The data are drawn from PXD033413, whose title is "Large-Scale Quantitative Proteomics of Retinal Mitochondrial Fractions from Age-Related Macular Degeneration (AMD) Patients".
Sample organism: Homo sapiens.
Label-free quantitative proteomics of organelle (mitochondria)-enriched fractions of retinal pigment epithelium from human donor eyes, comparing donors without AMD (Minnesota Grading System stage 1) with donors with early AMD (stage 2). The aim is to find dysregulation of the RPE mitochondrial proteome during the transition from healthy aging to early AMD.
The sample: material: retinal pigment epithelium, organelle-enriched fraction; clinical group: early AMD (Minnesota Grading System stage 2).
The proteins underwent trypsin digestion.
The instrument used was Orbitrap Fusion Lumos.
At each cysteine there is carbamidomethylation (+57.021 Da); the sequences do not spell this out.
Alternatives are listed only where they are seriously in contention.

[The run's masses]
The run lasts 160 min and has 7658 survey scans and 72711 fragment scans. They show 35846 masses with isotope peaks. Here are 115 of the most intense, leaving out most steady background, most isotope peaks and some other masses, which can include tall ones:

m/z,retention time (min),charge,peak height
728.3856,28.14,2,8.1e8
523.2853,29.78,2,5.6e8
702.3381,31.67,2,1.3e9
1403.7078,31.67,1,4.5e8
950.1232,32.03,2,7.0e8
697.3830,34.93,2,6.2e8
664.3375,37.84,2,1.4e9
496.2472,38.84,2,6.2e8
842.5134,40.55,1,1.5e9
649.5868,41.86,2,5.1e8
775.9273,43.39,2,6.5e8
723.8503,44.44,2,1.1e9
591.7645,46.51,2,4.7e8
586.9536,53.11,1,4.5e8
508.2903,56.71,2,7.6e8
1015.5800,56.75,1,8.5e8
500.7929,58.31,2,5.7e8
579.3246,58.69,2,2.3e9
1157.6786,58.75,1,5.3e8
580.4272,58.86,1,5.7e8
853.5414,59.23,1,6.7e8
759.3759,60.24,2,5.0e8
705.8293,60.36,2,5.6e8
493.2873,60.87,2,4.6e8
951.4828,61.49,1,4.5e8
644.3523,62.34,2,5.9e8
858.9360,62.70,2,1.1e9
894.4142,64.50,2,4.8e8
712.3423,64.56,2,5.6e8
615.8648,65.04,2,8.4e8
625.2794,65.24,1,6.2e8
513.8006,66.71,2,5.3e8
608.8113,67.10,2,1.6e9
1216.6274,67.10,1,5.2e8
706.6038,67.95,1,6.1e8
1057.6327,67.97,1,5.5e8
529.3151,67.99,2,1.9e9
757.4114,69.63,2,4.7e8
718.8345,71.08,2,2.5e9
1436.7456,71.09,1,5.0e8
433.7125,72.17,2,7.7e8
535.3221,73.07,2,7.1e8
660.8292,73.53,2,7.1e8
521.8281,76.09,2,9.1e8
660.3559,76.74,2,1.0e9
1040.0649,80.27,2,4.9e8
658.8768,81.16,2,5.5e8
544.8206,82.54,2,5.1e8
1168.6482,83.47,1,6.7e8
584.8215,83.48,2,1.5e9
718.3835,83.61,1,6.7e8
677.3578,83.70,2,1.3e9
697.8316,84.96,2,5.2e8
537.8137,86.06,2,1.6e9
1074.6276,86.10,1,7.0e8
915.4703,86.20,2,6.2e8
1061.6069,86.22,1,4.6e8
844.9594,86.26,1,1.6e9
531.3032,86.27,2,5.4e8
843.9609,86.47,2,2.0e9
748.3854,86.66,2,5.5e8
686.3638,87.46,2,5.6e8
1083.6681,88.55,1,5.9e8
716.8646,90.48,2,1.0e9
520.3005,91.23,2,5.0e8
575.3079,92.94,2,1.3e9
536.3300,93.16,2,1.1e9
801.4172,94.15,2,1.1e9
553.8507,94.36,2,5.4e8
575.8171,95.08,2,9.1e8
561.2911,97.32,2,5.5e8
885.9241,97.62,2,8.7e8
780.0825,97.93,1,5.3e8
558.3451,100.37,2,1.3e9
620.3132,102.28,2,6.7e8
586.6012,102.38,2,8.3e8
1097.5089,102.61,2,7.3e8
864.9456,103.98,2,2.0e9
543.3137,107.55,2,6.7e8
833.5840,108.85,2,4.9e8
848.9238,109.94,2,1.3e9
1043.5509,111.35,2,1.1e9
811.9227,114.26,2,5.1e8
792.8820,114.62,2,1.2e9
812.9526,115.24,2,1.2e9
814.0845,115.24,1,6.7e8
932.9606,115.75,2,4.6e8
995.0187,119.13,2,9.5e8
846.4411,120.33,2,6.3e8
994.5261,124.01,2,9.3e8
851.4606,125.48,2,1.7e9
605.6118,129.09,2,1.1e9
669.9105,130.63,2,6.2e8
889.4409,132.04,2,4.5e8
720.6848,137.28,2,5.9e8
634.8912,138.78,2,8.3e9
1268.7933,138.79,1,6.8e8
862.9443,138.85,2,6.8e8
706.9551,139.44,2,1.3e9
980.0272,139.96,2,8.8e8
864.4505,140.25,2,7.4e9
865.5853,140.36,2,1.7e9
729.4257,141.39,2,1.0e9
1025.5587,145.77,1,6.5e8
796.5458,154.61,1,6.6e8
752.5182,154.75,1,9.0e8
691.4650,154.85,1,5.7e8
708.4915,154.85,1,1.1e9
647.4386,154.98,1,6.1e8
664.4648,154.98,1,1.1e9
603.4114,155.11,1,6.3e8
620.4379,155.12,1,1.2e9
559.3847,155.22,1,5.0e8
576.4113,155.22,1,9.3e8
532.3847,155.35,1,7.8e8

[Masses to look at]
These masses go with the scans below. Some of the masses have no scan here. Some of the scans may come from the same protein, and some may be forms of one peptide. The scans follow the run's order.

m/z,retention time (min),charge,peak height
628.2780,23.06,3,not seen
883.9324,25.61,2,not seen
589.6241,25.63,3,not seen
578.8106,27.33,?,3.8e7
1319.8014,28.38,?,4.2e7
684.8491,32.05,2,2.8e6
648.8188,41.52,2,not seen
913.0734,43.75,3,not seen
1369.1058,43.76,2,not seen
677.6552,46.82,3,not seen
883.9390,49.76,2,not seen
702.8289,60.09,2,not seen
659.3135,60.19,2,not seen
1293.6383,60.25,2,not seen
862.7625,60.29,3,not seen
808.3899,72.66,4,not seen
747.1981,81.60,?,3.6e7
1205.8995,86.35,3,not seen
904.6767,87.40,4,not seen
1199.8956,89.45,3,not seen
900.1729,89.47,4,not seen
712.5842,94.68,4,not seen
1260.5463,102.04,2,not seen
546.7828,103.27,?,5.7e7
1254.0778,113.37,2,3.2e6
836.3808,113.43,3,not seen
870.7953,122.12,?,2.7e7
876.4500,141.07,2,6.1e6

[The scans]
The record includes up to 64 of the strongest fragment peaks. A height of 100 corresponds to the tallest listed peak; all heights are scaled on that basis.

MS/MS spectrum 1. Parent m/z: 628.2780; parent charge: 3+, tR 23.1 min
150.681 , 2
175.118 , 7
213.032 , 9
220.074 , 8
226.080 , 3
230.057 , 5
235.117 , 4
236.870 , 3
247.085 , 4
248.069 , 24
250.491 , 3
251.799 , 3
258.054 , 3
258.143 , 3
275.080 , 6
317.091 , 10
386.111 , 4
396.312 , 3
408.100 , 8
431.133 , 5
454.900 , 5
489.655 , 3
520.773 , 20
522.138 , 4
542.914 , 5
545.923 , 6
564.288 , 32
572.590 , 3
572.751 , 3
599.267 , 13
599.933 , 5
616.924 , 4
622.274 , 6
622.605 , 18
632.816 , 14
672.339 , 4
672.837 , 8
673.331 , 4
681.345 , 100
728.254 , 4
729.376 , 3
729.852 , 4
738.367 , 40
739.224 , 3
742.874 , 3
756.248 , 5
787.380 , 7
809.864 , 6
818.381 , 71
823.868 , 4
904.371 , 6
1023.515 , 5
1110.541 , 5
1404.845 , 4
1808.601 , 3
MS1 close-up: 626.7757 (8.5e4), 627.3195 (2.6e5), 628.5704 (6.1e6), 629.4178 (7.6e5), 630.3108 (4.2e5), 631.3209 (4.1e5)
Putative peptide: SCCNPHSPRPCLQNR (confident, 99%)
Protein: Rod outer segment membrane protein 1 (ROM1, Q03395)
Interpreted peaks:
- 175.12: y(1)
- 787.38: y(6)
- 520.77: y(8)^2+
- 564.29: y(9)^2+
- 632.82: y(10)^2+
- 681.35: y(11)^2+
- 738.37: y(12)^2+
- 818.38: y(13)^2+
- 545.92: y(13)^3+
- 599.27: y(14)^3+
- 248.07: b(2)
- 408.10: b(3)
- 522.14: b(4)
- 756.25: b(6)
- 1023.52: y(8)-NH3
- 1110.54: y(9)-NH3
- 672.34: y(11)-H2O^2+
- 672.84: y(11)-NH3^2+
- 729.85: y(12)-NH3^2+
- 809.86: y(13)-NH3^2+
- 230.06: b(2)-H2O
- 739.22: b(6)-NH3
- 220.07: a(2)
- 728.25: a(6)
- 622.27: p-H2O^3+
- 622.61: p-NH3^3+
- 235.12: PH internal
- 247.09: CN-CO internal
- 275.08: CN internal

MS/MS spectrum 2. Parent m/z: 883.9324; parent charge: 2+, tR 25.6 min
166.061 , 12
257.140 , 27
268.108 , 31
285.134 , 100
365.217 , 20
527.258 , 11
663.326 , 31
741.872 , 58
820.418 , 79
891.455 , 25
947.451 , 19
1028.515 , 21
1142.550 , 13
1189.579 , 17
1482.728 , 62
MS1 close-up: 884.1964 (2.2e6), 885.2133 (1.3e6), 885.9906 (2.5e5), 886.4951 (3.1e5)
Putative peptide: FHPDKNHAPGATEAFK (fairly confident, 90%)
Protein: DnaJ homolog subfamily B member 12 (DNAJB12, Q9NXW2)
Interpreted peaks:
- 365.22: y(3)
- 820.42: y(8)
- 891.46: y(9)
- 1028.52: y(10)
- 1142.55: y(11)
- 1482.73: y(14)
- 741.87: y(14)^2+
- 285.13: b(2)
- 947.45: b(8)
- 257.14: a(2)

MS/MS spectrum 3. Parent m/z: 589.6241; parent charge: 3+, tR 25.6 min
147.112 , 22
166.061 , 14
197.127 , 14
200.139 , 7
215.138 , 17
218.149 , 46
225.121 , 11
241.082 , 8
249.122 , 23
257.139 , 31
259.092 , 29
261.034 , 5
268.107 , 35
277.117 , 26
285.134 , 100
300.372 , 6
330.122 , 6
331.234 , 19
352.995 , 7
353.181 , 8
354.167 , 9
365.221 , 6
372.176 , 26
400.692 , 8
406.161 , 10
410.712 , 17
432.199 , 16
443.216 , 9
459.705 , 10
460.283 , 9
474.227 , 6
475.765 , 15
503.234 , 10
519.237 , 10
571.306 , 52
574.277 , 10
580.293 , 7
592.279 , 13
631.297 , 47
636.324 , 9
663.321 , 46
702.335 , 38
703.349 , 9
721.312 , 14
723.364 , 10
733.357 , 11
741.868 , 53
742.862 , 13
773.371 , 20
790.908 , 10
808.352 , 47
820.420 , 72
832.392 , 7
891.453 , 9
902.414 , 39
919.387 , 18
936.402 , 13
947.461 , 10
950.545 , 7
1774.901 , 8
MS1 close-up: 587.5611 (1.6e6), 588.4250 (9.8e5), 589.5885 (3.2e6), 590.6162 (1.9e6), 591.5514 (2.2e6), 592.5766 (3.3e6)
The same neutral mass as scan 2, in a different charge state and at about the same time. The peaks in common include that scan's b(2), y(3), y(8), y(9) and y(14)^2+.
Putative peptide: FHPDKNHAPGATEAFK (fairly confident, 90%)
Protein: DnaJ homolog subfamily B member 12 (DNAJB12, Q9NXW2)
Interpreted peaks:
- 147.11: y(1)
- 365.22: y(3)
- 723.36: y(7)
- 820.42: y(8)
- 410.71: y(8)^2+
- 891.45: y(9)
- 741.87: y(14)^2+
- 285.13: b(2)
- 474.23: b(8)^2+
- 353.18: y(7)-H2O^2+
- 733.36: y(14)-NH3^2+
- 257.14: a(2)
- 592.28: PDKNH internal
- 663.32: PDKNHA internal
Probable second peptide in the scan: FEEAAGAAPCR [z=2] - b(2) 277.12, b(3) 406.16, y(3) 432.20, y(5) 574.28, y(6) 631.30, y(7) 702.34, y(8) 773.37, y(9) 902.41

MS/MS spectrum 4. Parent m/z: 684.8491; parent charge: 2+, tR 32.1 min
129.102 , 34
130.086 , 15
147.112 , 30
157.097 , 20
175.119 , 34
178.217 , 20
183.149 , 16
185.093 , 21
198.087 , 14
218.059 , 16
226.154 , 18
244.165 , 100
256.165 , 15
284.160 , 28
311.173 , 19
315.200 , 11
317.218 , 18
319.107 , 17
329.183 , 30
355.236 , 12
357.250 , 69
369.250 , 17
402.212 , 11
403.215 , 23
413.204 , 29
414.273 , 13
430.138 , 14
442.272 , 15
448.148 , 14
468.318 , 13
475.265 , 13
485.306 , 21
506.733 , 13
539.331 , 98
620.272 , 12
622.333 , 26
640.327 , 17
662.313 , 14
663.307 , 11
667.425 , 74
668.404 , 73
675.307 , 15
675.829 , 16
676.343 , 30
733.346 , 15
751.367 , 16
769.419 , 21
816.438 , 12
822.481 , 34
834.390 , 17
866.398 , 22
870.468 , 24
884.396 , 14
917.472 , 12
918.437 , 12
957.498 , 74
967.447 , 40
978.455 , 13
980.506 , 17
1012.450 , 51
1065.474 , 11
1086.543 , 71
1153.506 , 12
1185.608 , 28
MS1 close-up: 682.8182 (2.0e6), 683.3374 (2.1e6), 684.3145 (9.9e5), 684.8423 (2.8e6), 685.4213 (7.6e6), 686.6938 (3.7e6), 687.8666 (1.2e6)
Putative peptide: CGTEVHSLQPLK (confident, 99%)
Protein: Peroxisome biogenesis factor 2 (PEX2, P28328)
Interpreted peaks:
- 147.11: y(1)
- 357.25: y(3)
- 485.31: y(4)
- 822.48: y(7)
- 218.06: b(2)
- 319.11: b(3)
- 448.15: b(4)
- 884.40: b(8)
- 1012.45: b(9)
- 506.73: b(9)^2+
- 129.10: y(1)-H2O
- 130.09: y(1)-NH3
- 430.14: b(4)-H2O
- 676.34: p-NH3^2+
- 311.17: SLQ-H2O internal
- 329.18: SLQ internal
Probable second peptide in the scan: SPVESTTEPPAVR [z=2] - y(1) 175.12, b(2) 185.09, b(3) 284.16, b(4) 413.20, y(5) 539.33, y(7) 769.42, y(8) 870.47, y(9) 957.50, y(10) 1086.54, y(11) 1185.61

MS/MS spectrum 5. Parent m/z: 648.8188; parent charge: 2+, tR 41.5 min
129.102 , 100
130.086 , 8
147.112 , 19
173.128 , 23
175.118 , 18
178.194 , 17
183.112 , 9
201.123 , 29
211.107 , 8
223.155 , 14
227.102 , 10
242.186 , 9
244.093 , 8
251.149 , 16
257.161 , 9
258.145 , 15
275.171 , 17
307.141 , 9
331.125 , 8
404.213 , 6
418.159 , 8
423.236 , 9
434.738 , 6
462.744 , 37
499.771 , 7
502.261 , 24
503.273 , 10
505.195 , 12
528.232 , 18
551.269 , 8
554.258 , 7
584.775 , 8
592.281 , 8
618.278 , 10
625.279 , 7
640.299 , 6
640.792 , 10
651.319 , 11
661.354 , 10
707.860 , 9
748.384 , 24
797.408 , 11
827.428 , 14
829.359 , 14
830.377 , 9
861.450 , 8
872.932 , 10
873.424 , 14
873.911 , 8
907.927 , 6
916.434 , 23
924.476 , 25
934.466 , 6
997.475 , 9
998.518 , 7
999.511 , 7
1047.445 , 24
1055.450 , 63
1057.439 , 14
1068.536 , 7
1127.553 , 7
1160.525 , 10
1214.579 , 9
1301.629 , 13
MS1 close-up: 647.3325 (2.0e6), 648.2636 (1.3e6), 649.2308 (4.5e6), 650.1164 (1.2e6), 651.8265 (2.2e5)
Putative peptide: LKPEYDIMCK (confident, 99%)
Protein: Obg-like ATPase 1 (OLA1, Q9NTK5)
Interpreted peaks:
- 147.11: y(1)
- 307.14: y(2)
- 551.27: y(4)
- 829.36: y(6)
- 1055.45: y(8)
- 528.23: y(8)^2+
- 592.28: y(9)^2+
- 242.19: b(2)
- 129.10: y(1)-H2O
- 130.09: y(1)-NH3
- 640.30: p-NH3^2+
Probable second peptide in the scan: ISSDQLSSEHLSSAVEQK [z=3] - b(2) 201.12, y(2) 275.17, y(3) 404.21, y(6) 661.35, y(7) 748.38, y(12) 1301.63

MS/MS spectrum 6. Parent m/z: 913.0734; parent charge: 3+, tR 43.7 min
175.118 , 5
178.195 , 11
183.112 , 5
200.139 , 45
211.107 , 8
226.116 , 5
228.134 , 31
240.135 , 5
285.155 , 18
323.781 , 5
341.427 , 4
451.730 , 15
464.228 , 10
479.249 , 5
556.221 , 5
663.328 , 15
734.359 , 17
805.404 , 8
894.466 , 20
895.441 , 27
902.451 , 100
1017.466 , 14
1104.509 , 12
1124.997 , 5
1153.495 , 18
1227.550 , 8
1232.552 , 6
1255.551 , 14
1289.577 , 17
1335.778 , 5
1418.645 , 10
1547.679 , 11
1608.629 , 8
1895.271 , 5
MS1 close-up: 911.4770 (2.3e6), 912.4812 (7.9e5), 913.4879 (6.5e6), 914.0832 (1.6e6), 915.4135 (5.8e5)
Putative peptide: NLGFGGGSEENKEEGGASDPAAAQGMTR (confident, 99%)
Protein: Complexin-4 (CPLX4, Q7Z7G2)
Interpreted peaks:
- 175.12: y(1)
- 464.23: y(4)
- 663.33: y(6)
- 734.36: y(7)
- 805.40: y(8)
- 902.45: y(9)
- 451.73: y(9)^2+
- 1017.47: y(10)
- 1104.51: y(11)
- 1232.55: y(13)
- 1289.58: y(14)
- 1418.65: y(15)
- 1547.68: y(16)
- 1125.00: y(23)^2+
- 1153.50: y(24)^2+
- 1255.55: y(26)^2+
- 228.13: b(2)
- 285.16: b(3)
- 211.11: b(2)-NH3
- 200.14: a(2)
- 240.14: PAA internal

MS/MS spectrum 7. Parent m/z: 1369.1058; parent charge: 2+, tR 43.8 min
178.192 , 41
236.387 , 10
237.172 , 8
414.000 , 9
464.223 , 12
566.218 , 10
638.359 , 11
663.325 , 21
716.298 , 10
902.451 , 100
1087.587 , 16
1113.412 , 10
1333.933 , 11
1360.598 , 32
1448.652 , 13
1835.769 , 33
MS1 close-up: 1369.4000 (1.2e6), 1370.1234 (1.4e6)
Putative peptide: NLGFGGGSEENKEEGGASDPAAAQGMTR (tentative, 60%) or anything else (tentative, 40%)
Protein: Complexin-4 (CPLX4, Q7Z7G2), if the peptide is right
Interpreted peaks:
- 663.33: y(6)
- 902.45: y(9)
- 1835.77: b(19)
- 716.30: b(14)-NH3^2+
- 1360.60: p-NH3^2+

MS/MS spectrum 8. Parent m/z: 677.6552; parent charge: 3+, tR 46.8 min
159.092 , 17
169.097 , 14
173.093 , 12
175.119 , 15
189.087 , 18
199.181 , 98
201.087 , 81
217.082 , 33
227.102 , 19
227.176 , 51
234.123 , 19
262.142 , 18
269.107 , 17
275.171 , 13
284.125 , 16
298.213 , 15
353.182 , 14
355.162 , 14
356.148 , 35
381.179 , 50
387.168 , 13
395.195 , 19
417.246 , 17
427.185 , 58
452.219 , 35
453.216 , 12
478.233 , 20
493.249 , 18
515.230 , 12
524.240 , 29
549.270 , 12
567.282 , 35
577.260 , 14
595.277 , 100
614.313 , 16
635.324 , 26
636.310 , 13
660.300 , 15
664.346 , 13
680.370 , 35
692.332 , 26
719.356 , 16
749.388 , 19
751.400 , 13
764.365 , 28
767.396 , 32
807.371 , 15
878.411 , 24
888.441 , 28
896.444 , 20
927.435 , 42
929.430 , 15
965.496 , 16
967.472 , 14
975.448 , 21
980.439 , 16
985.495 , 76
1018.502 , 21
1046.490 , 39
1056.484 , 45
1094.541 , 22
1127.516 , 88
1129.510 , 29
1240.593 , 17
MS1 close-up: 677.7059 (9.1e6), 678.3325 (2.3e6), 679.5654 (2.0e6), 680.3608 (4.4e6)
Putative peptide: PAPEEAPPGEAPPKEDLSEA (confident, 99%)
Protein: Rod outer segment membrane protein 1 (ROM1, Q03395)
Interpreted peaks:
- 888.44: y(8)
- 985.50: y(9)
- 493.25: y(9)^2+
- 967.47: y(19)^2+
- 169.10: b(2)
- 395.20: b(4)
- 524.24: b(5)
- 595.28: b(6)
- 692.33: b(7)
- 975.45: b(10)
- 1046.49: b(11)
- 1240.59: b(13)
- 201.09: y(2)-H2O
- 577.26: b(6)-H2O
- 567.28: a(6)
- 284.13: PGE internal
- 355.16: PGEA internal
- 356.15: PEE internal
- 381.18: PPGE internal
- 427.19: APEE internal
- 452.22: PPGEA internal
- 549.27: PPGEAP internal
- 680.37: PPKEDL internal

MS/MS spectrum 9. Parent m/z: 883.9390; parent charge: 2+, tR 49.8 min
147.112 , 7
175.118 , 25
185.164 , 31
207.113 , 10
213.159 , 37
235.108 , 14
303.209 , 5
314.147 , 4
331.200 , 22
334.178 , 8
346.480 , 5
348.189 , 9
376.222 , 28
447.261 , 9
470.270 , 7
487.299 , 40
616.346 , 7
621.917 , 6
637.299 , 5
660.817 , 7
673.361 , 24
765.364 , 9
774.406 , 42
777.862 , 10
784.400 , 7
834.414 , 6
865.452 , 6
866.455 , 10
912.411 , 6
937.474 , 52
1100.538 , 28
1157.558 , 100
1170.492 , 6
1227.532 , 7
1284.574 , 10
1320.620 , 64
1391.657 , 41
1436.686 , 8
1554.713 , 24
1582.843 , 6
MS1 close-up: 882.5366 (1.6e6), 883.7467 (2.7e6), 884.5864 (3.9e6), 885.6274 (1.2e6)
Putative peptide: VLYAYGYYTGEPSKR (confident, 99%)
Protein: Glutathione S-transferase 3, mitochondrial (MGST3, O14880)
Interpreted peaks:
- 175.12: y(1)
- 303.21: y(2)
- 487.30: y(4)
- 616.35: y(5)
- 673.36: y(6)
- 774.41: y(7)
- 937.47: y(8)
- 1100.54: y(9)
- 1157.56: y(10)
- 1320.62: y(11)
- 660.82: y(11)^2+
- 1391.66: y(12)
- 1554.71: y(13)
- 777.86: y(13)^2+
- 834.41: y(14)^2+
- 213.16: b(2)
- 376.22: b(3)
- 447.26: b(4)
- 470.27: y(4)-NH3
- 185.16: a(2)
- 207.11: YA-CO internal
- 235.11: YA internal
- 348.19: LYA internal

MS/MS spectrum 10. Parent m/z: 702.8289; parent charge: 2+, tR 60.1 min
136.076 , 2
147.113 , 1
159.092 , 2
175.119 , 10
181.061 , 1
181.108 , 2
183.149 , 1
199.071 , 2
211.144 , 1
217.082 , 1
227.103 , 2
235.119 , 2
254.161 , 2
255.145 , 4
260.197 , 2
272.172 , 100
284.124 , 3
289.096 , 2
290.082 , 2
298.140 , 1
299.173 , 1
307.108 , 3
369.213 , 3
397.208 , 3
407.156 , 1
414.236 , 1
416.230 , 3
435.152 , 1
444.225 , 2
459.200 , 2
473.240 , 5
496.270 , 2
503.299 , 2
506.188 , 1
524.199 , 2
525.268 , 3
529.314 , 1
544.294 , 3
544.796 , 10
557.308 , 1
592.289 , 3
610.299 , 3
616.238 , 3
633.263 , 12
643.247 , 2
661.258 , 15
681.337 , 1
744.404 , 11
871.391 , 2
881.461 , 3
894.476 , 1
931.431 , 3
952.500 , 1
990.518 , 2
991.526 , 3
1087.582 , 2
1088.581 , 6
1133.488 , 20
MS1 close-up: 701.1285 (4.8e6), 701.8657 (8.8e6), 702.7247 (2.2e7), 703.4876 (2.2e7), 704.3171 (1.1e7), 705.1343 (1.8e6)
Putative peptide: SDSYAHPLFDPR (confident, 99%)
Protein: Rod outer segment membrane protein 1 (ROM1, Q03395)
Interpreted peaks:
- 175.12: y(1)
- 272.17: y(2)
- 744.40: y(6)
- 881.46: y(7)
- 952.50: y(8)
- 524.20: b(5)
- 661.26: b(6)
- 871.39: b(8)
- 1133.49: b(10)
- 254.16: y(2)-H2O
- 255.15: y(2)-NH3
- 435.15: b(4)-H2O
- 506.19: b(5)-H2O
- 643.25: b(6)-H2O
- 633.26: a(6)
- 183.15: PL-CO internal
- 211.14: PL internal
- 235.12: HP internal
- 459.20: SYAH internal
- 473.24: PLFD internal
- 136.08: Imm-Y

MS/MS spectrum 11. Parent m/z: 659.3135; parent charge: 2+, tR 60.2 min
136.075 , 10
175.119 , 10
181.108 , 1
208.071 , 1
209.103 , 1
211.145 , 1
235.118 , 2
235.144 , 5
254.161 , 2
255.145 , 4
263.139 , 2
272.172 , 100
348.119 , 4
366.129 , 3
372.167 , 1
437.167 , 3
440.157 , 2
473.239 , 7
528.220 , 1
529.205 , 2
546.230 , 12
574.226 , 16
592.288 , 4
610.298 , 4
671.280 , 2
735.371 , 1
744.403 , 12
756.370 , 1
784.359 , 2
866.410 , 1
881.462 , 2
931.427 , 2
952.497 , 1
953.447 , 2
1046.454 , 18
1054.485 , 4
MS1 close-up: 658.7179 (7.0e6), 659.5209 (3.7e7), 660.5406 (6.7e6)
Against scan 10, this peptide measures about 87.03 Da lighter. Shared peaks include that scan's y(1), y(2), y(6), y(7) and y(8). Moved by the same mass: that scan's b(5) to 437.17 (b(4) here), b(6) to 574.23 (b(5) here), b(8) to 784.36 (b(7) here), b(10) to 1046.45 (b(9) here).
Putative peptide: DSYAHPLFDPR (confident, 99%)
Protein: Rod outer segment membrane protein 1 (ROM1, Q03395)
Interpreted peaks:
- 175.12: y(1)
- 272.17: y(2)
- 744.40: y(6)
- 881.46: y(7)
- 952.50: y(8)
- 366.13: b(3)
- 437.17: b(4)
- 574.23: b(5)
- 671.28: b(6)
- 784.36: b(7)
- 931.43: b(8)
- 1046.45: b(9)
- 254.16: y(2)-H2O
- 255.15: y(2)-NH3
- 348.12: b(3)-H2O
- 546.23: a(5)
- 756.37: a(7)
- 181.11: AH-CO internal
- 209.10: AH internal
- 211.15: PL internal
- 235.12: HP internal
- 372.17: YAH internal
- 473.24: PLFD internal
- 136.08: Imm-Y

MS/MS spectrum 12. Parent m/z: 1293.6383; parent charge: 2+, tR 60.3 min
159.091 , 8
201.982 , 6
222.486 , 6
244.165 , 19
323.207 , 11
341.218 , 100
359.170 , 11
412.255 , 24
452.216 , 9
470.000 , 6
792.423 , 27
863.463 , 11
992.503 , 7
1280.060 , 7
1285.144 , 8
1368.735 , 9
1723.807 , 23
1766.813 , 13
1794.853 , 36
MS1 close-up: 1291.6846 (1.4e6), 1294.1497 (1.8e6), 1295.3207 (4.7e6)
Putative peptide: TAWLQGGVACRPAPEEAPPGEAPPK (fairly confident, 90%)
Protein: Rod outer segment membrane protein 1 (ROM1, Q03395)
Interpreted peaks:
- 244.17: y(2)
- 341.22: y(3)
- 412.26: y(4)
- 792.42: y(8)
- 863.46: y(9)
- 992.50: y(10)
- 359.17: b(3)
- 1723.81: b(16)
- 1794.85: b(17)
- 323.21: y(3)-H2O
- 452.22: PPGEA internal
- 159.09: Imm-W

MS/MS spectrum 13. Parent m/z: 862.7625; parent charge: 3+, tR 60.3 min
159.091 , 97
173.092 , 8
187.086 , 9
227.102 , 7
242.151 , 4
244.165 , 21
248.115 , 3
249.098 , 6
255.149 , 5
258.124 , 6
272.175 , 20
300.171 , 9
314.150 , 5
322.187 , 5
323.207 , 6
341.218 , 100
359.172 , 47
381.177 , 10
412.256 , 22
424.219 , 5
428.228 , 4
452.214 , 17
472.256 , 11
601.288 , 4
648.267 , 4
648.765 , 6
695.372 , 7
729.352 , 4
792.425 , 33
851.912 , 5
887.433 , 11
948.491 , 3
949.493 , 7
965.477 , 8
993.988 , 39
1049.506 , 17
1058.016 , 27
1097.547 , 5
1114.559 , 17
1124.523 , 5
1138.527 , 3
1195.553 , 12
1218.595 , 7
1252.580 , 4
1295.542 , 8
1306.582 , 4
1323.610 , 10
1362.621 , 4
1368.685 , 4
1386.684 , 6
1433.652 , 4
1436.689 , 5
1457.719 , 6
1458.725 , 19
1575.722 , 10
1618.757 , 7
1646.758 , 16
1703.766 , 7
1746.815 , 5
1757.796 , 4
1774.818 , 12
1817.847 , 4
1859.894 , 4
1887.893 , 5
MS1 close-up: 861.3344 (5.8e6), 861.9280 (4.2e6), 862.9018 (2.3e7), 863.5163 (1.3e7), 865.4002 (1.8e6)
The same neutral mass as scan 12, in a different charge state and at about the same time. Recurring here: scan 12's b(3), y(2), y(3), y(4) and y(8).
Putative peptide: TAWLQGGVACRPAPEEAPPGEAPPK (confident, 99%)
Protein: Rod outer segment membrane protein 1 (ROM1, Q03395)
Interpreted peaks:
- 244.17: y(2)
- 341.22: y(3)
- 412.26: y(4)
- 695.37: y(7)
- 792.43: y(8)
- 1218.60: y(12)
- 1386.68: y(14)
- 851.91: y(16)^2+
- 887.43: y(17)^2+
- 965.48: y(19)^2+
- 993.99: y(20)^2+
- 1058.02: y(21)^2+
- 1114.56: y(22)^2+
- 173.09: b(2)
- 359.17: b(3)
- 472.26: b(4)
- 1368.69: b(13)
- 323.21: y(3)-H2O
- 601.29: y(12)-NH3^2+
- 1049.51: y(21)-NH3^2+
- 227.10: PE internal
- 242.15: LQ internal
- 258.12: AW internal
- 272.18: WL-CO internal
- 300.17: WL internal
- 381.18: PPGE internal
- 428.23: WLQ internal
- 452.21: PPGEA internal
- 159.09: Imm-W

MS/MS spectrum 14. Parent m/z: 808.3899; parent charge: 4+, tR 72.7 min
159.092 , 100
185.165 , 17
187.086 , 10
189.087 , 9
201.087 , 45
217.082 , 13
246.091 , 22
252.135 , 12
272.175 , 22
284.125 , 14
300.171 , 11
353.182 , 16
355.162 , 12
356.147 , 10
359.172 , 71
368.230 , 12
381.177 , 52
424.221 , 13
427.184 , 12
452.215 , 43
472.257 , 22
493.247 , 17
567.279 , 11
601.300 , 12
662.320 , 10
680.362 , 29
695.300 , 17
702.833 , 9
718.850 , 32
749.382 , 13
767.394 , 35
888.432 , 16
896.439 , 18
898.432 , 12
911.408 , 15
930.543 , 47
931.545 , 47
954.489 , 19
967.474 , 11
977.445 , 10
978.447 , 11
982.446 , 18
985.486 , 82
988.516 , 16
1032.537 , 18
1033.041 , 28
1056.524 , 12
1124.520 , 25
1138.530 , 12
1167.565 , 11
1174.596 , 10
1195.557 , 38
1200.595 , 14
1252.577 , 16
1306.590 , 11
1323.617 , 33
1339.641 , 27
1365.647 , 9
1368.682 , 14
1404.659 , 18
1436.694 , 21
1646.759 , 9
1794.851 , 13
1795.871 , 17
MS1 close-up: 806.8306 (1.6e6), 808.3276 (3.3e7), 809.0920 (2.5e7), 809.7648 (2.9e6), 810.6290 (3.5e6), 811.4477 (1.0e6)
Compared with scan 13, the neutral mass is about 644.26 Da heavier. Recurring here: scan 13's b(3), b(4) and b(13). Moved by the same mass: scan 13's y(2) to 888.43 (y(8) here), y(3) to 985.49 (y(9) here), y(4) to 1056.52 (y(10) here), y(7) to 1339.64 (y(13) here), y(8) to 1436.69 (y(14) here).
Putative peptide: TAWLQGGVACRPAPEEAPPGEAPPKEDLSEA (fairly confident, 90%)
Protein: Rod outer segment membrane protein 1 (ROM1, Q03395)
Interpreted peaks:
- 888.43: y(8)
- 985.49: y(9)
- 493.25: y(9)^2+
- 1056.52: y(10)
- 1339.64: y(13)
- 1436.69: y(14)
- 718.85: y(14)^2+
- 359.17: b(3)
- 472.26: b(4)
- 1200.60: b(11)
- 1368.68: b(13)
- 1794.85: b(17)
- 201.09: y(2)-H2O
- 967.47: y(9)-H2O
- 1167.57: y(11)-H2O
- 252.14: PPG internal
- 284.13: PGE internal
- 355.16: PGEA internal
- 356.15: PEE internal
- 381.18: PPGE internal
- 427.18: APEE internal
- 452.22: PPGEA internal
- 567.28: PPKED internal
- 680.36: PPKEDL internal
- 159.09: Imm-W

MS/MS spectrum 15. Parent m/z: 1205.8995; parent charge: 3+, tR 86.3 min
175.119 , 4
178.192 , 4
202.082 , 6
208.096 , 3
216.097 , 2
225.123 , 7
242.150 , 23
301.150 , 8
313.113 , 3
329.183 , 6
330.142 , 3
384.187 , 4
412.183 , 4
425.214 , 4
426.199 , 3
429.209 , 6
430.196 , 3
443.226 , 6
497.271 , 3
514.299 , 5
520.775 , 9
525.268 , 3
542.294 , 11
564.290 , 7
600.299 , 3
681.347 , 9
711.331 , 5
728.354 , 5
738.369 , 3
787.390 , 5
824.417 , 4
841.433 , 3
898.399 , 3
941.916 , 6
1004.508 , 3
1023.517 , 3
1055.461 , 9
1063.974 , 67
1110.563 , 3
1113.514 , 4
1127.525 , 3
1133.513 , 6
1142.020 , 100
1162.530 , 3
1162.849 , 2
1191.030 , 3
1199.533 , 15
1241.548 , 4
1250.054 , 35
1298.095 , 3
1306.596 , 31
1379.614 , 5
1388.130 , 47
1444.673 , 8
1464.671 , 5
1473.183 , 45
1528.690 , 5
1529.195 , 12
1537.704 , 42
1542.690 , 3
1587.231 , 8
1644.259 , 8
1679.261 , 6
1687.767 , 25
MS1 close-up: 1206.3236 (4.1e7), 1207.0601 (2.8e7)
Relative to scan 1, the neutral mass is about 1732.86 Da heavier. The peaks in common include scan 1's y(1), y(6), y(8)^2+, y(9)^2+, y(11)^2+ and y(12)^2+.
Putative peptide: IQSNVEGLYLTDGVPFSCCNPHSPRPCLQNR (confident, 99%)
Protein: Rod outer segment membrane protein 1 (ROM1, Q03395)
Interpreted peaks:
- 175.12: y(1)
- 787.39: y(6)
- 520.78: y(8)^2+
- 564.29: y(9)^2+
- 681.35: y(11)^2+
- 738.37: y(12)^2+
- 898.40: y(14)^2+
- 941.92: y(15)^2+
- 1063.97: y(17)^2+
- 1113.51: y(18)^2+
- 1142.02: y(19)^2+
- 1199.53: y(20)^2+
- 1250.05: y(21)^2+
- 1306.60: y(22)^2+
- 1388.13: y(23)^2+
- 1444.67: y(24)^2+
- 1473.18: y(25)^2+
- 1537.70: y(26)^2+
- 1587.23: y(27)^2+
- 1644.26: y(28)^2+
- 1687.77: y(29)^2+
- 242.15: b(2)
- 329.18: b(3)
- 443.23: b(4)
- 542.29: b(5)
- 728.35: b(7)
- 841.43: b(8)
- 1004.51: b(9)
- 1023.52: y(8)-NH3
- 1055.46: y(17)-NH3^2+
- 1133.51: y(19)-NH3^2+
- 1191.03: y(20)-NH3^2+
- 1241.55: y(21)-NH3^2+
- 1298.10: y(22)-NH3^2+
- 1379.61: y(23)-NH3^2+
- 1464.67: y(25)-NH3^2+
- 1528.69: y(26)-H2O^2+
- 1529.20: y(26)-NH3^2+
- 1679.26: y(29)-NH3^2+
- 225.12: b(2)-NH3
- 425.21: b(4)-H2O
- 426.20: b(4)-NH3
- 525.27: b(5)-NH3
- 711.33: b(7)-NH3
- 824.42: b(8)-NH3
- 514.30: a(5)
- 202.08: SN internal
- 216.10: QS internal
- 301.15: SNV internal
- 330.14: QSN internal
- 429.21: QSNV internal
- 430.20: SNVE internal

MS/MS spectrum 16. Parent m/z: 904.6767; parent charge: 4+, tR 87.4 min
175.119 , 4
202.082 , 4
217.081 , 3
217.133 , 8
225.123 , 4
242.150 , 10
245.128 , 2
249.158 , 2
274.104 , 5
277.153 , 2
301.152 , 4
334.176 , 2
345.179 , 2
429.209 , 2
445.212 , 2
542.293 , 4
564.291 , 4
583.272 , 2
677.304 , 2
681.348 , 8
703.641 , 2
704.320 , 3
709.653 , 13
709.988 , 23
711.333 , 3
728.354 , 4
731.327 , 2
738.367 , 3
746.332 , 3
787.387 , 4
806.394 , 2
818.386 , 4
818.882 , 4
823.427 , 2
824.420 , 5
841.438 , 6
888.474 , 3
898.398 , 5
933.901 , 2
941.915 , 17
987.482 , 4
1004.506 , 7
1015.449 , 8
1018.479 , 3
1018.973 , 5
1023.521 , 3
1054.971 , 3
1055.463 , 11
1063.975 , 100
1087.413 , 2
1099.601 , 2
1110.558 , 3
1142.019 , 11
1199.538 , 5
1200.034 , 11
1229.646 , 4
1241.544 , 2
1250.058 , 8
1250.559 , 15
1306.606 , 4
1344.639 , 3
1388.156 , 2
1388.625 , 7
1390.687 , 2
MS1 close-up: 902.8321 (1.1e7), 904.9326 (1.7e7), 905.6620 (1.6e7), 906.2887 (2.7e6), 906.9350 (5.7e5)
Same neutral mass as scan 15, at another charge. The peaks in common include that scan's y(12)^2+, y(14)^2+, y(15)^2+, y(17)^2+, y(19)^2+, y(20)^2+, y(21)^2+ and y(22)^2+.
Putative peptide: IQSNVEGLYLTDGVPFSCCNPHSPRPCLQNR (confident, 99%)
Protein: Rod outer segment membrane protein 1 (ROM1, Q03395)
Interpreted peaks:
- 175.12: y(1)
- 787.39: y(6)
- 564.29: y(9)^2+
- 681.35: y(11)^2+
- 738.37: y(12)^2+
- 818.39: y(13)^2+
- 898.40: y(14)^2+
- 941.92: y(15)^2+
- 1015.45: y(16)^2+
- 677.30: y(16)^3+
- 1063.98: y(17)^2+
- 709.65: y(17)^3+
- 1142.02: y(19)^2+
- 1199.54: y(20)^2+
- 1250.06: y(21)^2+
- 1306.61: y(22)^2+
- 242.15: b(2)
- 542.29: b(5)
- 728.35: b(7)
- 841.44: b(8)
- 1004.51: b(9)
- 1390.69: b(13)
- 1023.52: y(8)-NH3
- 1110.56: y(9)-NH3
- 1054.97: y(17)-H2O^2+
- 1055.46: y(17)-NH3^2+
- 1241.54: y(21)-NH3^2+
- 225.12: b(2)-NH3
- 711.33: b(7)-NH3
- 823.43: b(8)-H2O
- 824.42: b(8)-NH3
- 987.48: b(9)-NH3
- 202.08: SN internal
- 217.08: TD internal
- 217.13: PF-CO internal
- 245.13: PF internal
- 249.16: LY-CO internal
- 274.10: TDG internal
- 277.15: LY internal
- 301.15: SNV internal
- 334.18: GLY internal
- 429.21: QSNV internal
- 709.99: y(17)^3+ 13C
- 818.88: y(13)^2+ 13C
- 1200.03: y(20)^2+ 13C
- 1250.56: y(21)^2+ 13C

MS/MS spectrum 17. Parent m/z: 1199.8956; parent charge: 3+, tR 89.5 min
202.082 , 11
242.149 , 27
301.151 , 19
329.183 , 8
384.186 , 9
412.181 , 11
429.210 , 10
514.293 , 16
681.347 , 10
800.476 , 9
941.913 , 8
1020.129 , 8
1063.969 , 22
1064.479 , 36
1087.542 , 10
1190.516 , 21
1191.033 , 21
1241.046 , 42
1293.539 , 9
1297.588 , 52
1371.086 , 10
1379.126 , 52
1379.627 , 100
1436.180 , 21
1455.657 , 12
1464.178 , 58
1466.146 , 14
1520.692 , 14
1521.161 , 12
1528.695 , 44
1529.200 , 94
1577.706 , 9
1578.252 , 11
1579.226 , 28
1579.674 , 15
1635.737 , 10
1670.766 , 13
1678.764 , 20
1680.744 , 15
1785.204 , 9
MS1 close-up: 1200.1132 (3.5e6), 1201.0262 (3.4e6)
Putative peptide: IQSNVEGLYLTD(-18.01)GVPFSCCNPHSPRPCLQNR (doubtful, 35%) or anything else (leaning, 65%)
Protein: Rod outer segment membrane protein 1 (ROM1, Q03395), if the peptide is right
Interpreted peaks:
- 681.35: y(11)^2+
- 1635.74: y(13)
- 941.91: y(15)^2+
- 1063.97: y(17)^2+
- 1190.52: y(20)^2+
- 1241.05: y(21)^2+
- 1297.59: y(22)^2+
- 1379.13: y(23)^2+
- 1464.18: y(25)^2+
- 1528.70: y(26)^2+
- 1578.25: y(27)^2+
- 1678.76: y(29)^2+
- 242.15: b(2)
- 329.18: b(3)
- 1455.66: y(25)-NH3^2+
- 202.08: SN internal
- 301.15: SNV internal
- 429.21: QSNV internal
- 1064.48: y(17)^2+ 13C
- 1379.63: y(23)^2+ 13C
- 1529.20: y(26)^2+ 13C

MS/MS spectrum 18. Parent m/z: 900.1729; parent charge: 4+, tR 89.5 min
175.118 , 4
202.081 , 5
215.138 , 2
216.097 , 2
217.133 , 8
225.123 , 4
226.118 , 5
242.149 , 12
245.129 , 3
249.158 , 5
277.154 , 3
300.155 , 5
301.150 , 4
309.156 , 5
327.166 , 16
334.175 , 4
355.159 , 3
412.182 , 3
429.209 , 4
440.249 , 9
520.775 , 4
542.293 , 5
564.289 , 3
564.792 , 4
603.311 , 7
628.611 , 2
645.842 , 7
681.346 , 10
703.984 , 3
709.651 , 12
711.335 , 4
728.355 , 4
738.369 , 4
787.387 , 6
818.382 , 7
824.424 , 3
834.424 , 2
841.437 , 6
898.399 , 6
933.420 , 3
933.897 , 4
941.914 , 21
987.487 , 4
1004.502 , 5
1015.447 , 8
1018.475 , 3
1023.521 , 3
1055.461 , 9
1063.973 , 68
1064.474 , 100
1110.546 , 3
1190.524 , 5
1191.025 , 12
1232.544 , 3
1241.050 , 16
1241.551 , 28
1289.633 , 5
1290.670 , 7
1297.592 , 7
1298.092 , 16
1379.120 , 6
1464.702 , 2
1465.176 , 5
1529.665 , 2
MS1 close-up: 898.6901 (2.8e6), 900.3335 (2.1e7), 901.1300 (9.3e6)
Compared with scan 15, this peptide measures about 18.01 Da lighter. Shared peaks include that scan's y(6), y(8)^2+, y(9)^2+, y(11)^2+, y(12)^2+, y(14)^2+, y(15)^2+ and y(17)^2+. Shifted by that mass, divided by the ion's charge: that scan's y(20)^2+ to 1190.52, y(21)^2+ to 1241.05, y(22)^2+ to 1297.59, y(23)^2+ to 1379.12.
Putative peptide: IQSNVEGLYLTD(-18.01)GVPFSCCNPHSPRPCLQNR (leaning, 80%) or anything else (doubtful, 20%)
Protein: Rod outer segment membrane protein 1 (ROM1, Q03395), if the peptide is right
Interpreted peaks:
- 175.12: y(1)
- 787.39: y(6)
- 520.78: y(8)^2+
- 564.29: y(9)^2+
- 681.35: y(11)^2+
- 738.37: y(12)^2+
- 818.38: y(13)^2+
- 898.40: y(14)^2+
- 941.91: y(15)^2+
- 1015.45: y(16)^2+
- 1063.97: y(17)^2+
- 709.65: y(17)^3+
- 1190.52: y(20)^2+
- 1241.05: y(21)^2+
- 1297.59: y(22)^2+
- 1379.12: y(23)^2+
- 242.15: b(2)
- 542.29: b(5)
- 728.36: b(7)
- 841.44: b(8)
- 1004.50: b(9)
- 1023.52: y(8)-NH3
- 1110.55: y(9)-NH3
- 1055.46: y(17)-NH3^2+
- 1232.54: y(21)-NH3^2+
- 225.12: b(2)-NH3
- 711.34: b(7)-NH3
- 202.08: SN internal
- 215.14: LT internal
- 216.10: QS internal
- 217.13: PF-CO internal
- 245.13: PF internal
- 249.16: LY-CO internal
- 277.15: LY internal
- 300.16: EGL internal
- 301.15: SNV internal
- 334.18: GLY internal
- 355.16: TD(-18.01)GV internal
- 429.21: QSNV internal
- 564.79: y(9)^2+ 13C
- 1064.47: y(17)^2+ 13C
- 1191.03: y(20)^2+ 13C
- 1241.55: y(21)^2+ 13C
- 1298.09: y(22)^2+ 13C

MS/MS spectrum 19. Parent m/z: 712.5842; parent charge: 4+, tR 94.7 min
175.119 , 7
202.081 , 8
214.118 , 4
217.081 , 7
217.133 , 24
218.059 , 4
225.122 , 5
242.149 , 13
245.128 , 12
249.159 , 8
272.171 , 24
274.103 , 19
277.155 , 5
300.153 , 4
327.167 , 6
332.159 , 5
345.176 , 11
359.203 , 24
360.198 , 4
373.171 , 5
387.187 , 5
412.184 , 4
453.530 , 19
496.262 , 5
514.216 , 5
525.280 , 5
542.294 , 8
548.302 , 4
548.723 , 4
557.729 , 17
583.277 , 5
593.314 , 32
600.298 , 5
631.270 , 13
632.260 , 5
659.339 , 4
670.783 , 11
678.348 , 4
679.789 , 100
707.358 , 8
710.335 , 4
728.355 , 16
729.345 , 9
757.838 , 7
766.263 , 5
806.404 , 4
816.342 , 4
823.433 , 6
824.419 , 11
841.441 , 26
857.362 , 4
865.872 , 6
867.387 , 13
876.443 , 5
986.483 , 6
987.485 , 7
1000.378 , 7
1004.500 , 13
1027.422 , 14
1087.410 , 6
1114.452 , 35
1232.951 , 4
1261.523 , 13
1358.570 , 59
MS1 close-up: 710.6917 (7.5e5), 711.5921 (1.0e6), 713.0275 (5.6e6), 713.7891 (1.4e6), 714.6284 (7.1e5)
Relative to scan 15, this peptide measures about 768.37 Da lighter. Recurring here: that scan's b(2), b(5), b(7), b(8), b(9) and y(1). Shifted by that mass, divided by the ion's charge: scan 15's y(14)^2+ to 514.22 (y(8)^2+ here), y(15)^2+ to 557.73 (y(9)^2+ here), y(17)^2+ to 679.79 (y(11)^2+ here), y(19)^2+ to 757.84 (y(13)^2+ here), y(21)^2+ to 865.87 (y(15)^2+ here).
Putative peptide: IQSNVEGLYLTDGVPFSCCNPHSPR (confident, 99%)
Protein: Rod outer segment membrane protein 1 (ROM1, Q03395)
Interpreted peaks:
- 175.12: y(1)
- 272.17: y(2)
- 359.20: y(3)
- 496.26: y(4)
- 593.31: y(5)
- 707.36: y(6)
- 867.39: y(7)
- 1027.42: y(8)
- 514.22: y(8)^2+
- 1114.45: y(9)
- 557.73: y(9)^2+
- 1261.52: y(10)
- 631.27: y(10)^2+
- 1358.57: y(11)
- 679.79: y(11)^2+
- 453.53: y(11)^3+
- 757.84: y(13)^2+
- 865.87: y(15)^2+
- 242.15: b(2)
- 542.29: b(5)
- 728.36: b(7)
- 841.44: b(8)
- 1004.50: b(9)
- 345.18: y(6)-H2O^2+
- 548.72: y(9)-H2O^2+
- 670.78: y(11)-H2O^2+
- 857.36: y(15)-NH3^2+
- 225.12: b(2)-NH3
- 823.43: b(8)-H2O
- 824.42: b(8)-NH3
- 987.49: b(9)-NH3
- 202.08: SN internal
- 214.12: NV internal
- 217.08: TD internal
- 217.13: PF-CO internal
- 245.13: PF internal
- 249.16: LY-CO internal
- 274.10: TDG internal
- 277.16: LY internal
- 300.15: EGL internal
- 332.16: PFS internal
- 373.17: TDGV internal
- 387.19: LTDG internal
- 766.26: PFSCCN internal

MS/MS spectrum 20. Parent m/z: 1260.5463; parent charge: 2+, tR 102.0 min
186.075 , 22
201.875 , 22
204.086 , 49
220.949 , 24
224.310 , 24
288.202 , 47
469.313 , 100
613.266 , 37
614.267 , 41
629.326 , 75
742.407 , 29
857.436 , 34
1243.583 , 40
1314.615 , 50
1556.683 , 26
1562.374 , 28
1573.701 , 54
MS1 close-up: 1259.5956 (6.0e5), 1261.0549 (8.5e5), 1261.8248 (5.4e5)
Putative peptide: SEMDENQIQMAGDDVDLPEDLR (fairly confident, 90%)
Protein: Complexin-4 (CPLX4, Q7Z7G2)
Interpreted peaks:
- 288.20: y(2)
- 629.33: y(5)
- 742.41: y(6)
- 857.44: y(7)
- 1243.58: y(11)
- 1314.62: y(12)
- 1573.70: y(14)
- 1556.68: y(14)-NH3

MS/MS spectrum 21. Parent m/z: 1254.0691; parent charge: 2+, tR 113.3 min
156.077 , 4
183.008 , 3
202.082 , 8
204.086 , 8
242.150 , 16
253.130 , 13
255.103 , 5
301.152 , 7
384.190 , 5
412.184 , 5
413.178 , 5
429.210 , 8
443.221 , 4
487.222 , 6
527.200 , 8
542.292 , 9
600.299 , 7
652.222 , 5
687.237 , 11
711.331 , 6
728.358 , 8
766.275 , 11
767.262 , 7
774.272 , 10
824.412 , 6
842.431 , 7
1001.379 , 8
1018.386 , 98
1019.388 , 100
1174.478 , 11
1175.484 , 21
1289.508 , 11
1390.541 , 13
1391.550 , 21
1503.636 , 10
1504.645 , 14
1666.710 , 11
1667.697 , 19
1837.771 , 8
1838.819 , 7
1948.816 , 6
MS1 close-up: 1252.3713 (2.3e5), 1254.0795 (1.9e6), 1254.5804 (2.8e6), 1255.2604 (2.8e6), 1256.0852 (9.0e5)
Relative to scan 19, this peptide measures about 340.18 Da lighter. The peaks in common include that scan's b(2), b(5) and b(7). Shifted by that mass: scan 19's y(4) to 156.08 (y(1) here), y(5) to 253.13 (y(2) here), y(7) to 527.20 (y(4) here), y(8) to 687.24 (y(5) here), y(9) to 774.27 (y(6) here).
Putative peptide: IQSNVEGLYLTDGVPFSCCNPH (confident, 99%)
Protein: Rod outer segment membrane protein 1 (ROM1, Q03395)
Interpreted peaks:
- 156.08: y(1)
- 253.13: y(2)
- 527.20: y(4)
- 687.24: y(5)
- 774.27: y(6)
- 1018.39: y(8)
- 1174.48: y(10)
- 1289.51: y(11)
- 1390.54: y(12)
- 1503.64: y(13)
- 1666.71: y(14)
- 242.15: b(2)
- 443.22: b(4)
- 542.29: b(5)
- 728.36: b(7)
- 1001.38: y(8)-NH3
- 1948.82: y(17)-NH3
- 711.33: b(7)-NH3
- 824.41: b(8)-NH3
- 202.08: SN internal
- 301.15: SNV internal
- 429.21: QSNV internal
- 652.22: PFSCC internal
- 1019.39: y(8) 13C
- 1391.55: y(12) 13C
- 1504.65: y(13) 13C

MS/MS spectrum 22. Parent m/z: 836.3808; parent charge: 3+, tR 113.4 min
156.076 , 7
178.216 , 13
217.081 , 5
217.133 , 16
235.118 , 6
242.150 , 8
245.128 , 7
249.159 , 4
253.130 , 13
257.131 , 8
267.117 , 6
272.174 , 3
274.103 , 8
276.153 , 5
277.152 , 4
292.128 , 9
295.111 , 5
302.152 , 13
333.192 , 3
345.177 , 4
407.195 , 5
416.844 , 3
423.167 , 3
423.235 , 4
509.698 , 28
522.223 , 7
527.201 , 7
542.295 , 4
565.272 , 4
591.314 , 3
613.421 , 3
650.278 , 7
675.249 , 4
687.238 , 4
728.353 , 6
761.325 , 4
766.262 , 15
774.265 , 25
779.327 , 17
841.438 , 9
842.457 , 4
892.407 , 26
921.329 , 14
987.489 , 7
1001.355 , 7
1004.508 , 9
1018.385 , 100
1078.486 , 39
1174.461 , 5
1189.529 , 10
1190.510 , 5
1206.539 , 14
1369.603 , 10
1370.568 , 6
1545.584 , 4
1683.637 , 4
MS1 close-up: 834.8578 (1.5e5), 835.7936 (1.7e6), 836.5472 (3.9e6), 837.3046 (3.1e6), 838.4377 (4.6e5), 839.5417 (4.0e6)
The same neutral mass as scan 21, at another charge and at about the same time. The peaks in common include that scan's b(7), y(1), y(2), y(4), y(5), y(6), y(8) and y(10).
Putative peptide: IQSNVEGLYLTDGVPFSCCNPH (confident, 99%)
Protein: Rod outer segment membrane protein 1 (ROM1, Q03395)
Interpreted peaks:
- 156.08: y(1)
- 253.13: y(2)
- 527.20: y(4)
- 687.24: y(5)
- 774.27: y(6)
- 921.33: y(7)
- 1018.39: y(8)
- 509.70: y(8)^2+
- 1174.46: y(10)
- 242.15: b(2)
- 542.30: b(5)
- 728.35: b(7)
- 841.44: b(8)
- 1004.51: b(9)
- 235.12: y(2)-H2O
- 1001.36: y(8)-NH3
- 987.49: b(9)-NH3
- 217.08: TD internal
- 217.13: PF-CO internal
- 245.13: PF internal
- 249.16: LY-CO internal
- 274.10: TDG internal
- 277.15: LY internal
- 766.26: PFSCCN internal

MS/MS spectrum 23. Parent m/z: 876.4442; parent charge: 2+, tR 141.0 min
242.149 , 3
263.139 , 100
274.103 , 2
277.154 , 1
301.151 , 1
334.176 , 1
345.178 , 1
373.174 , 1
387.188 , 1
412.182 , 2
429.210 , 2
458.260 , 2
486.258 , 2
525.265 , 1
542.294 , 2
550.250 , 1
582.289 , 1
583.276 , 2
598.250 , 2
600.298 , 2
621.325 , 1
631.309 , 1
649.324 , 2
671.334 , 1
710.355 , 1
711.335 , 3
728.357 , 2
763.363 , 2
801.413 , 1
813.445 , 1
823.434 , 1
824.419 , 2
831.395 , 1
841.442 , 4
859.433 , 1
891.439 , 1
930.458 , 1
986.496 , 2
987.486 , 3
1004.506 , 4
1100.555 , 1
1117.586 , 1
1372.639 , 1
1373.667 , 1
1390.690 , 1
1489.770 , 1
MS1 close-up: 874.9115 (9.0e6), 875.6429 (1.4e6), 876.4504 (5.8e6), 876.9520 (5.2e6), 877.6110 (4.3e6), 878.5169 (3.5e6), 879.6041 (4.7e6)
Relative to scan 22, the neutral mass is about 755.25 Da lighter. Shared peaks include that scan's b(2), b(5), b(7), b(8) and b(9). Shifted by that mass: scan 22's y(8) to 263.14 (y(2) here).
Putative peptide: IQSNVEGLYLTDGVPF (confident, 98%)
Protein: Rod outer segment membrane protein 1 (ROM1, Q03395)
Interpreted peaks:
- 263.14: y(2)
- 242.15: b(2)
- 542.29: b(5)
- 671.33: b(6)
- 728.36: b(7)
- 841.44: b(8)
- 1004.51: b(9)
- 1117.59: b(10)
- 1390.69: b(13)
- 1489.77: b(14)
- 525.27: b(5)-NH3
- 710.36: b(7)-H2O
- 711.34: b(7)-NH3
- 823.43: b(8)-H2O
- 824.42: b(8)-NH3
- 986.50: b(9)-H2O
- 987.49: b(9)-NH3
- 1100.56: b(10)-NH3
- 1373.67: b(13)-NH3
- 813.45: a(8)
- 274.10: TDG internal
- 277.15: LY internal
- 301.15: SNV internal
- 334.18: GLY internal
- 373.17: TDGV internal
- 387.19: LTDG internal
- 429.21: QSNV internal

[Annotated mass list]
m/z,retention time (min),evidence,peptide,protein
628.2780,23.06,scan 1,SCCNPHSPRPCLQNR,ROM1
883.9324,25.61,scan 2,FHPDKNHAPGATEAFK,DNAJB12
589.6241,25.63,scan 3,FHPDKNHAPGATEAFK,DNAJB12
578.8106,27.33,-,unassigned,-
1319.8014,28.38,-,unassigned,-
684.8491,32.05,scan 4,CGTEVHSLQPLK,PEX2
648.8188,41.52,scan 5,LKPEYDIMCK,OLA1
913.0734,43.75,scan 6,NLGFGGGSEENKEEGGASDPAAAQGMTR,CPLX4
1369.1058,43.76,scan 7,NLGFGGGSEENKEEGGASDPAAAQGMTR (uncertain),"CPLX4, if the peptide is right"
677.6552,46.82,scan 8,PAPEEAPPGEAPPKEDLSEA,ROM1
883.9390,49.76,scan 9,VLYAYGYYTGEPSKR,MGST3
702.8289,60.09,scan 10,SDSYAHPLFDPR,ROM1
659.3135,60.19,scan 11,DSYAHPLFDPR,ROM1
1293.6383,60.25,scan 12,TAWLQGGVACRPAPEEAPPGEAPPK,ROM1
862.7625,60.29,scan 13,TAWLQGGVACRPAPEEAPPGEAPPK,ROM1
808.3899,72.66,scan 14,TAWLQGGVACRPAPEEAPPGEAPPKEDLSEA,ROM1
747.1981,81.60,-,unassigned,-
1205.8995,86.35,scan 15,IQSNVEGLYLTDGVPFSCCNPHSPRPCLQNR,ROM1
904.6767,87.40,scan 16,IQSNVEGLYLTDGVPFSCCNPHSPRPCLQNR,ROM1
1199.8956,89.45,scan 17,IQSNVEGLYLTD(-18.01)GVPFSCCNPHSPRPCLQNR (only a guess),"ROM1, if the peptide is right"
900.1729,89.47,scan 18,IQSNVEGLYLTD(-18.01)GVPFSCCNPHSPRPCLQNR (uncertain),"ROM1, if the peptide is right"
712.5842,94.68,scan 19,IQSNVEGLYLTDGVPFSCCNPHSPR,ROM1
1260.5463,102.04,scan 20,SEMDENQIQMAGDDVDLPEDLR,CPLX4
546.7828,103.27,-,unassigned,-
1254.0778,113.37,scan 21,IQSNVEGLYLTDGVPFSCCNPH,ROM1
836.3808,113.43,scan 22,IQSNVEGLYLTDGVPFSCCNPH,ROM1
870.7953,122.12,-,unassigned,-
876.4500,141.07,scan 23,IQSNVEGLYLTDGVPF,ROM1

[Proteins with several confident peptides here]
- Scans 1, 8, 10, 11, 12, 13, 14, 15, 16, 19, 21, 22 and 23: 10 peptides of Rod outer segment membrane protein 1 (ROM1, Q03395). These scans cover residues 199-229, 231-242 and 321-351 of its 351 residues. Scans 17 and 18 may belong here too.
- Scans 6 and 20: 2 peptides of Complexin-4 (CPLX4, Q7Z7G2). These scans cover residues 15-42 and 86-107 of its 160 residues. Scan 7 may belong here too.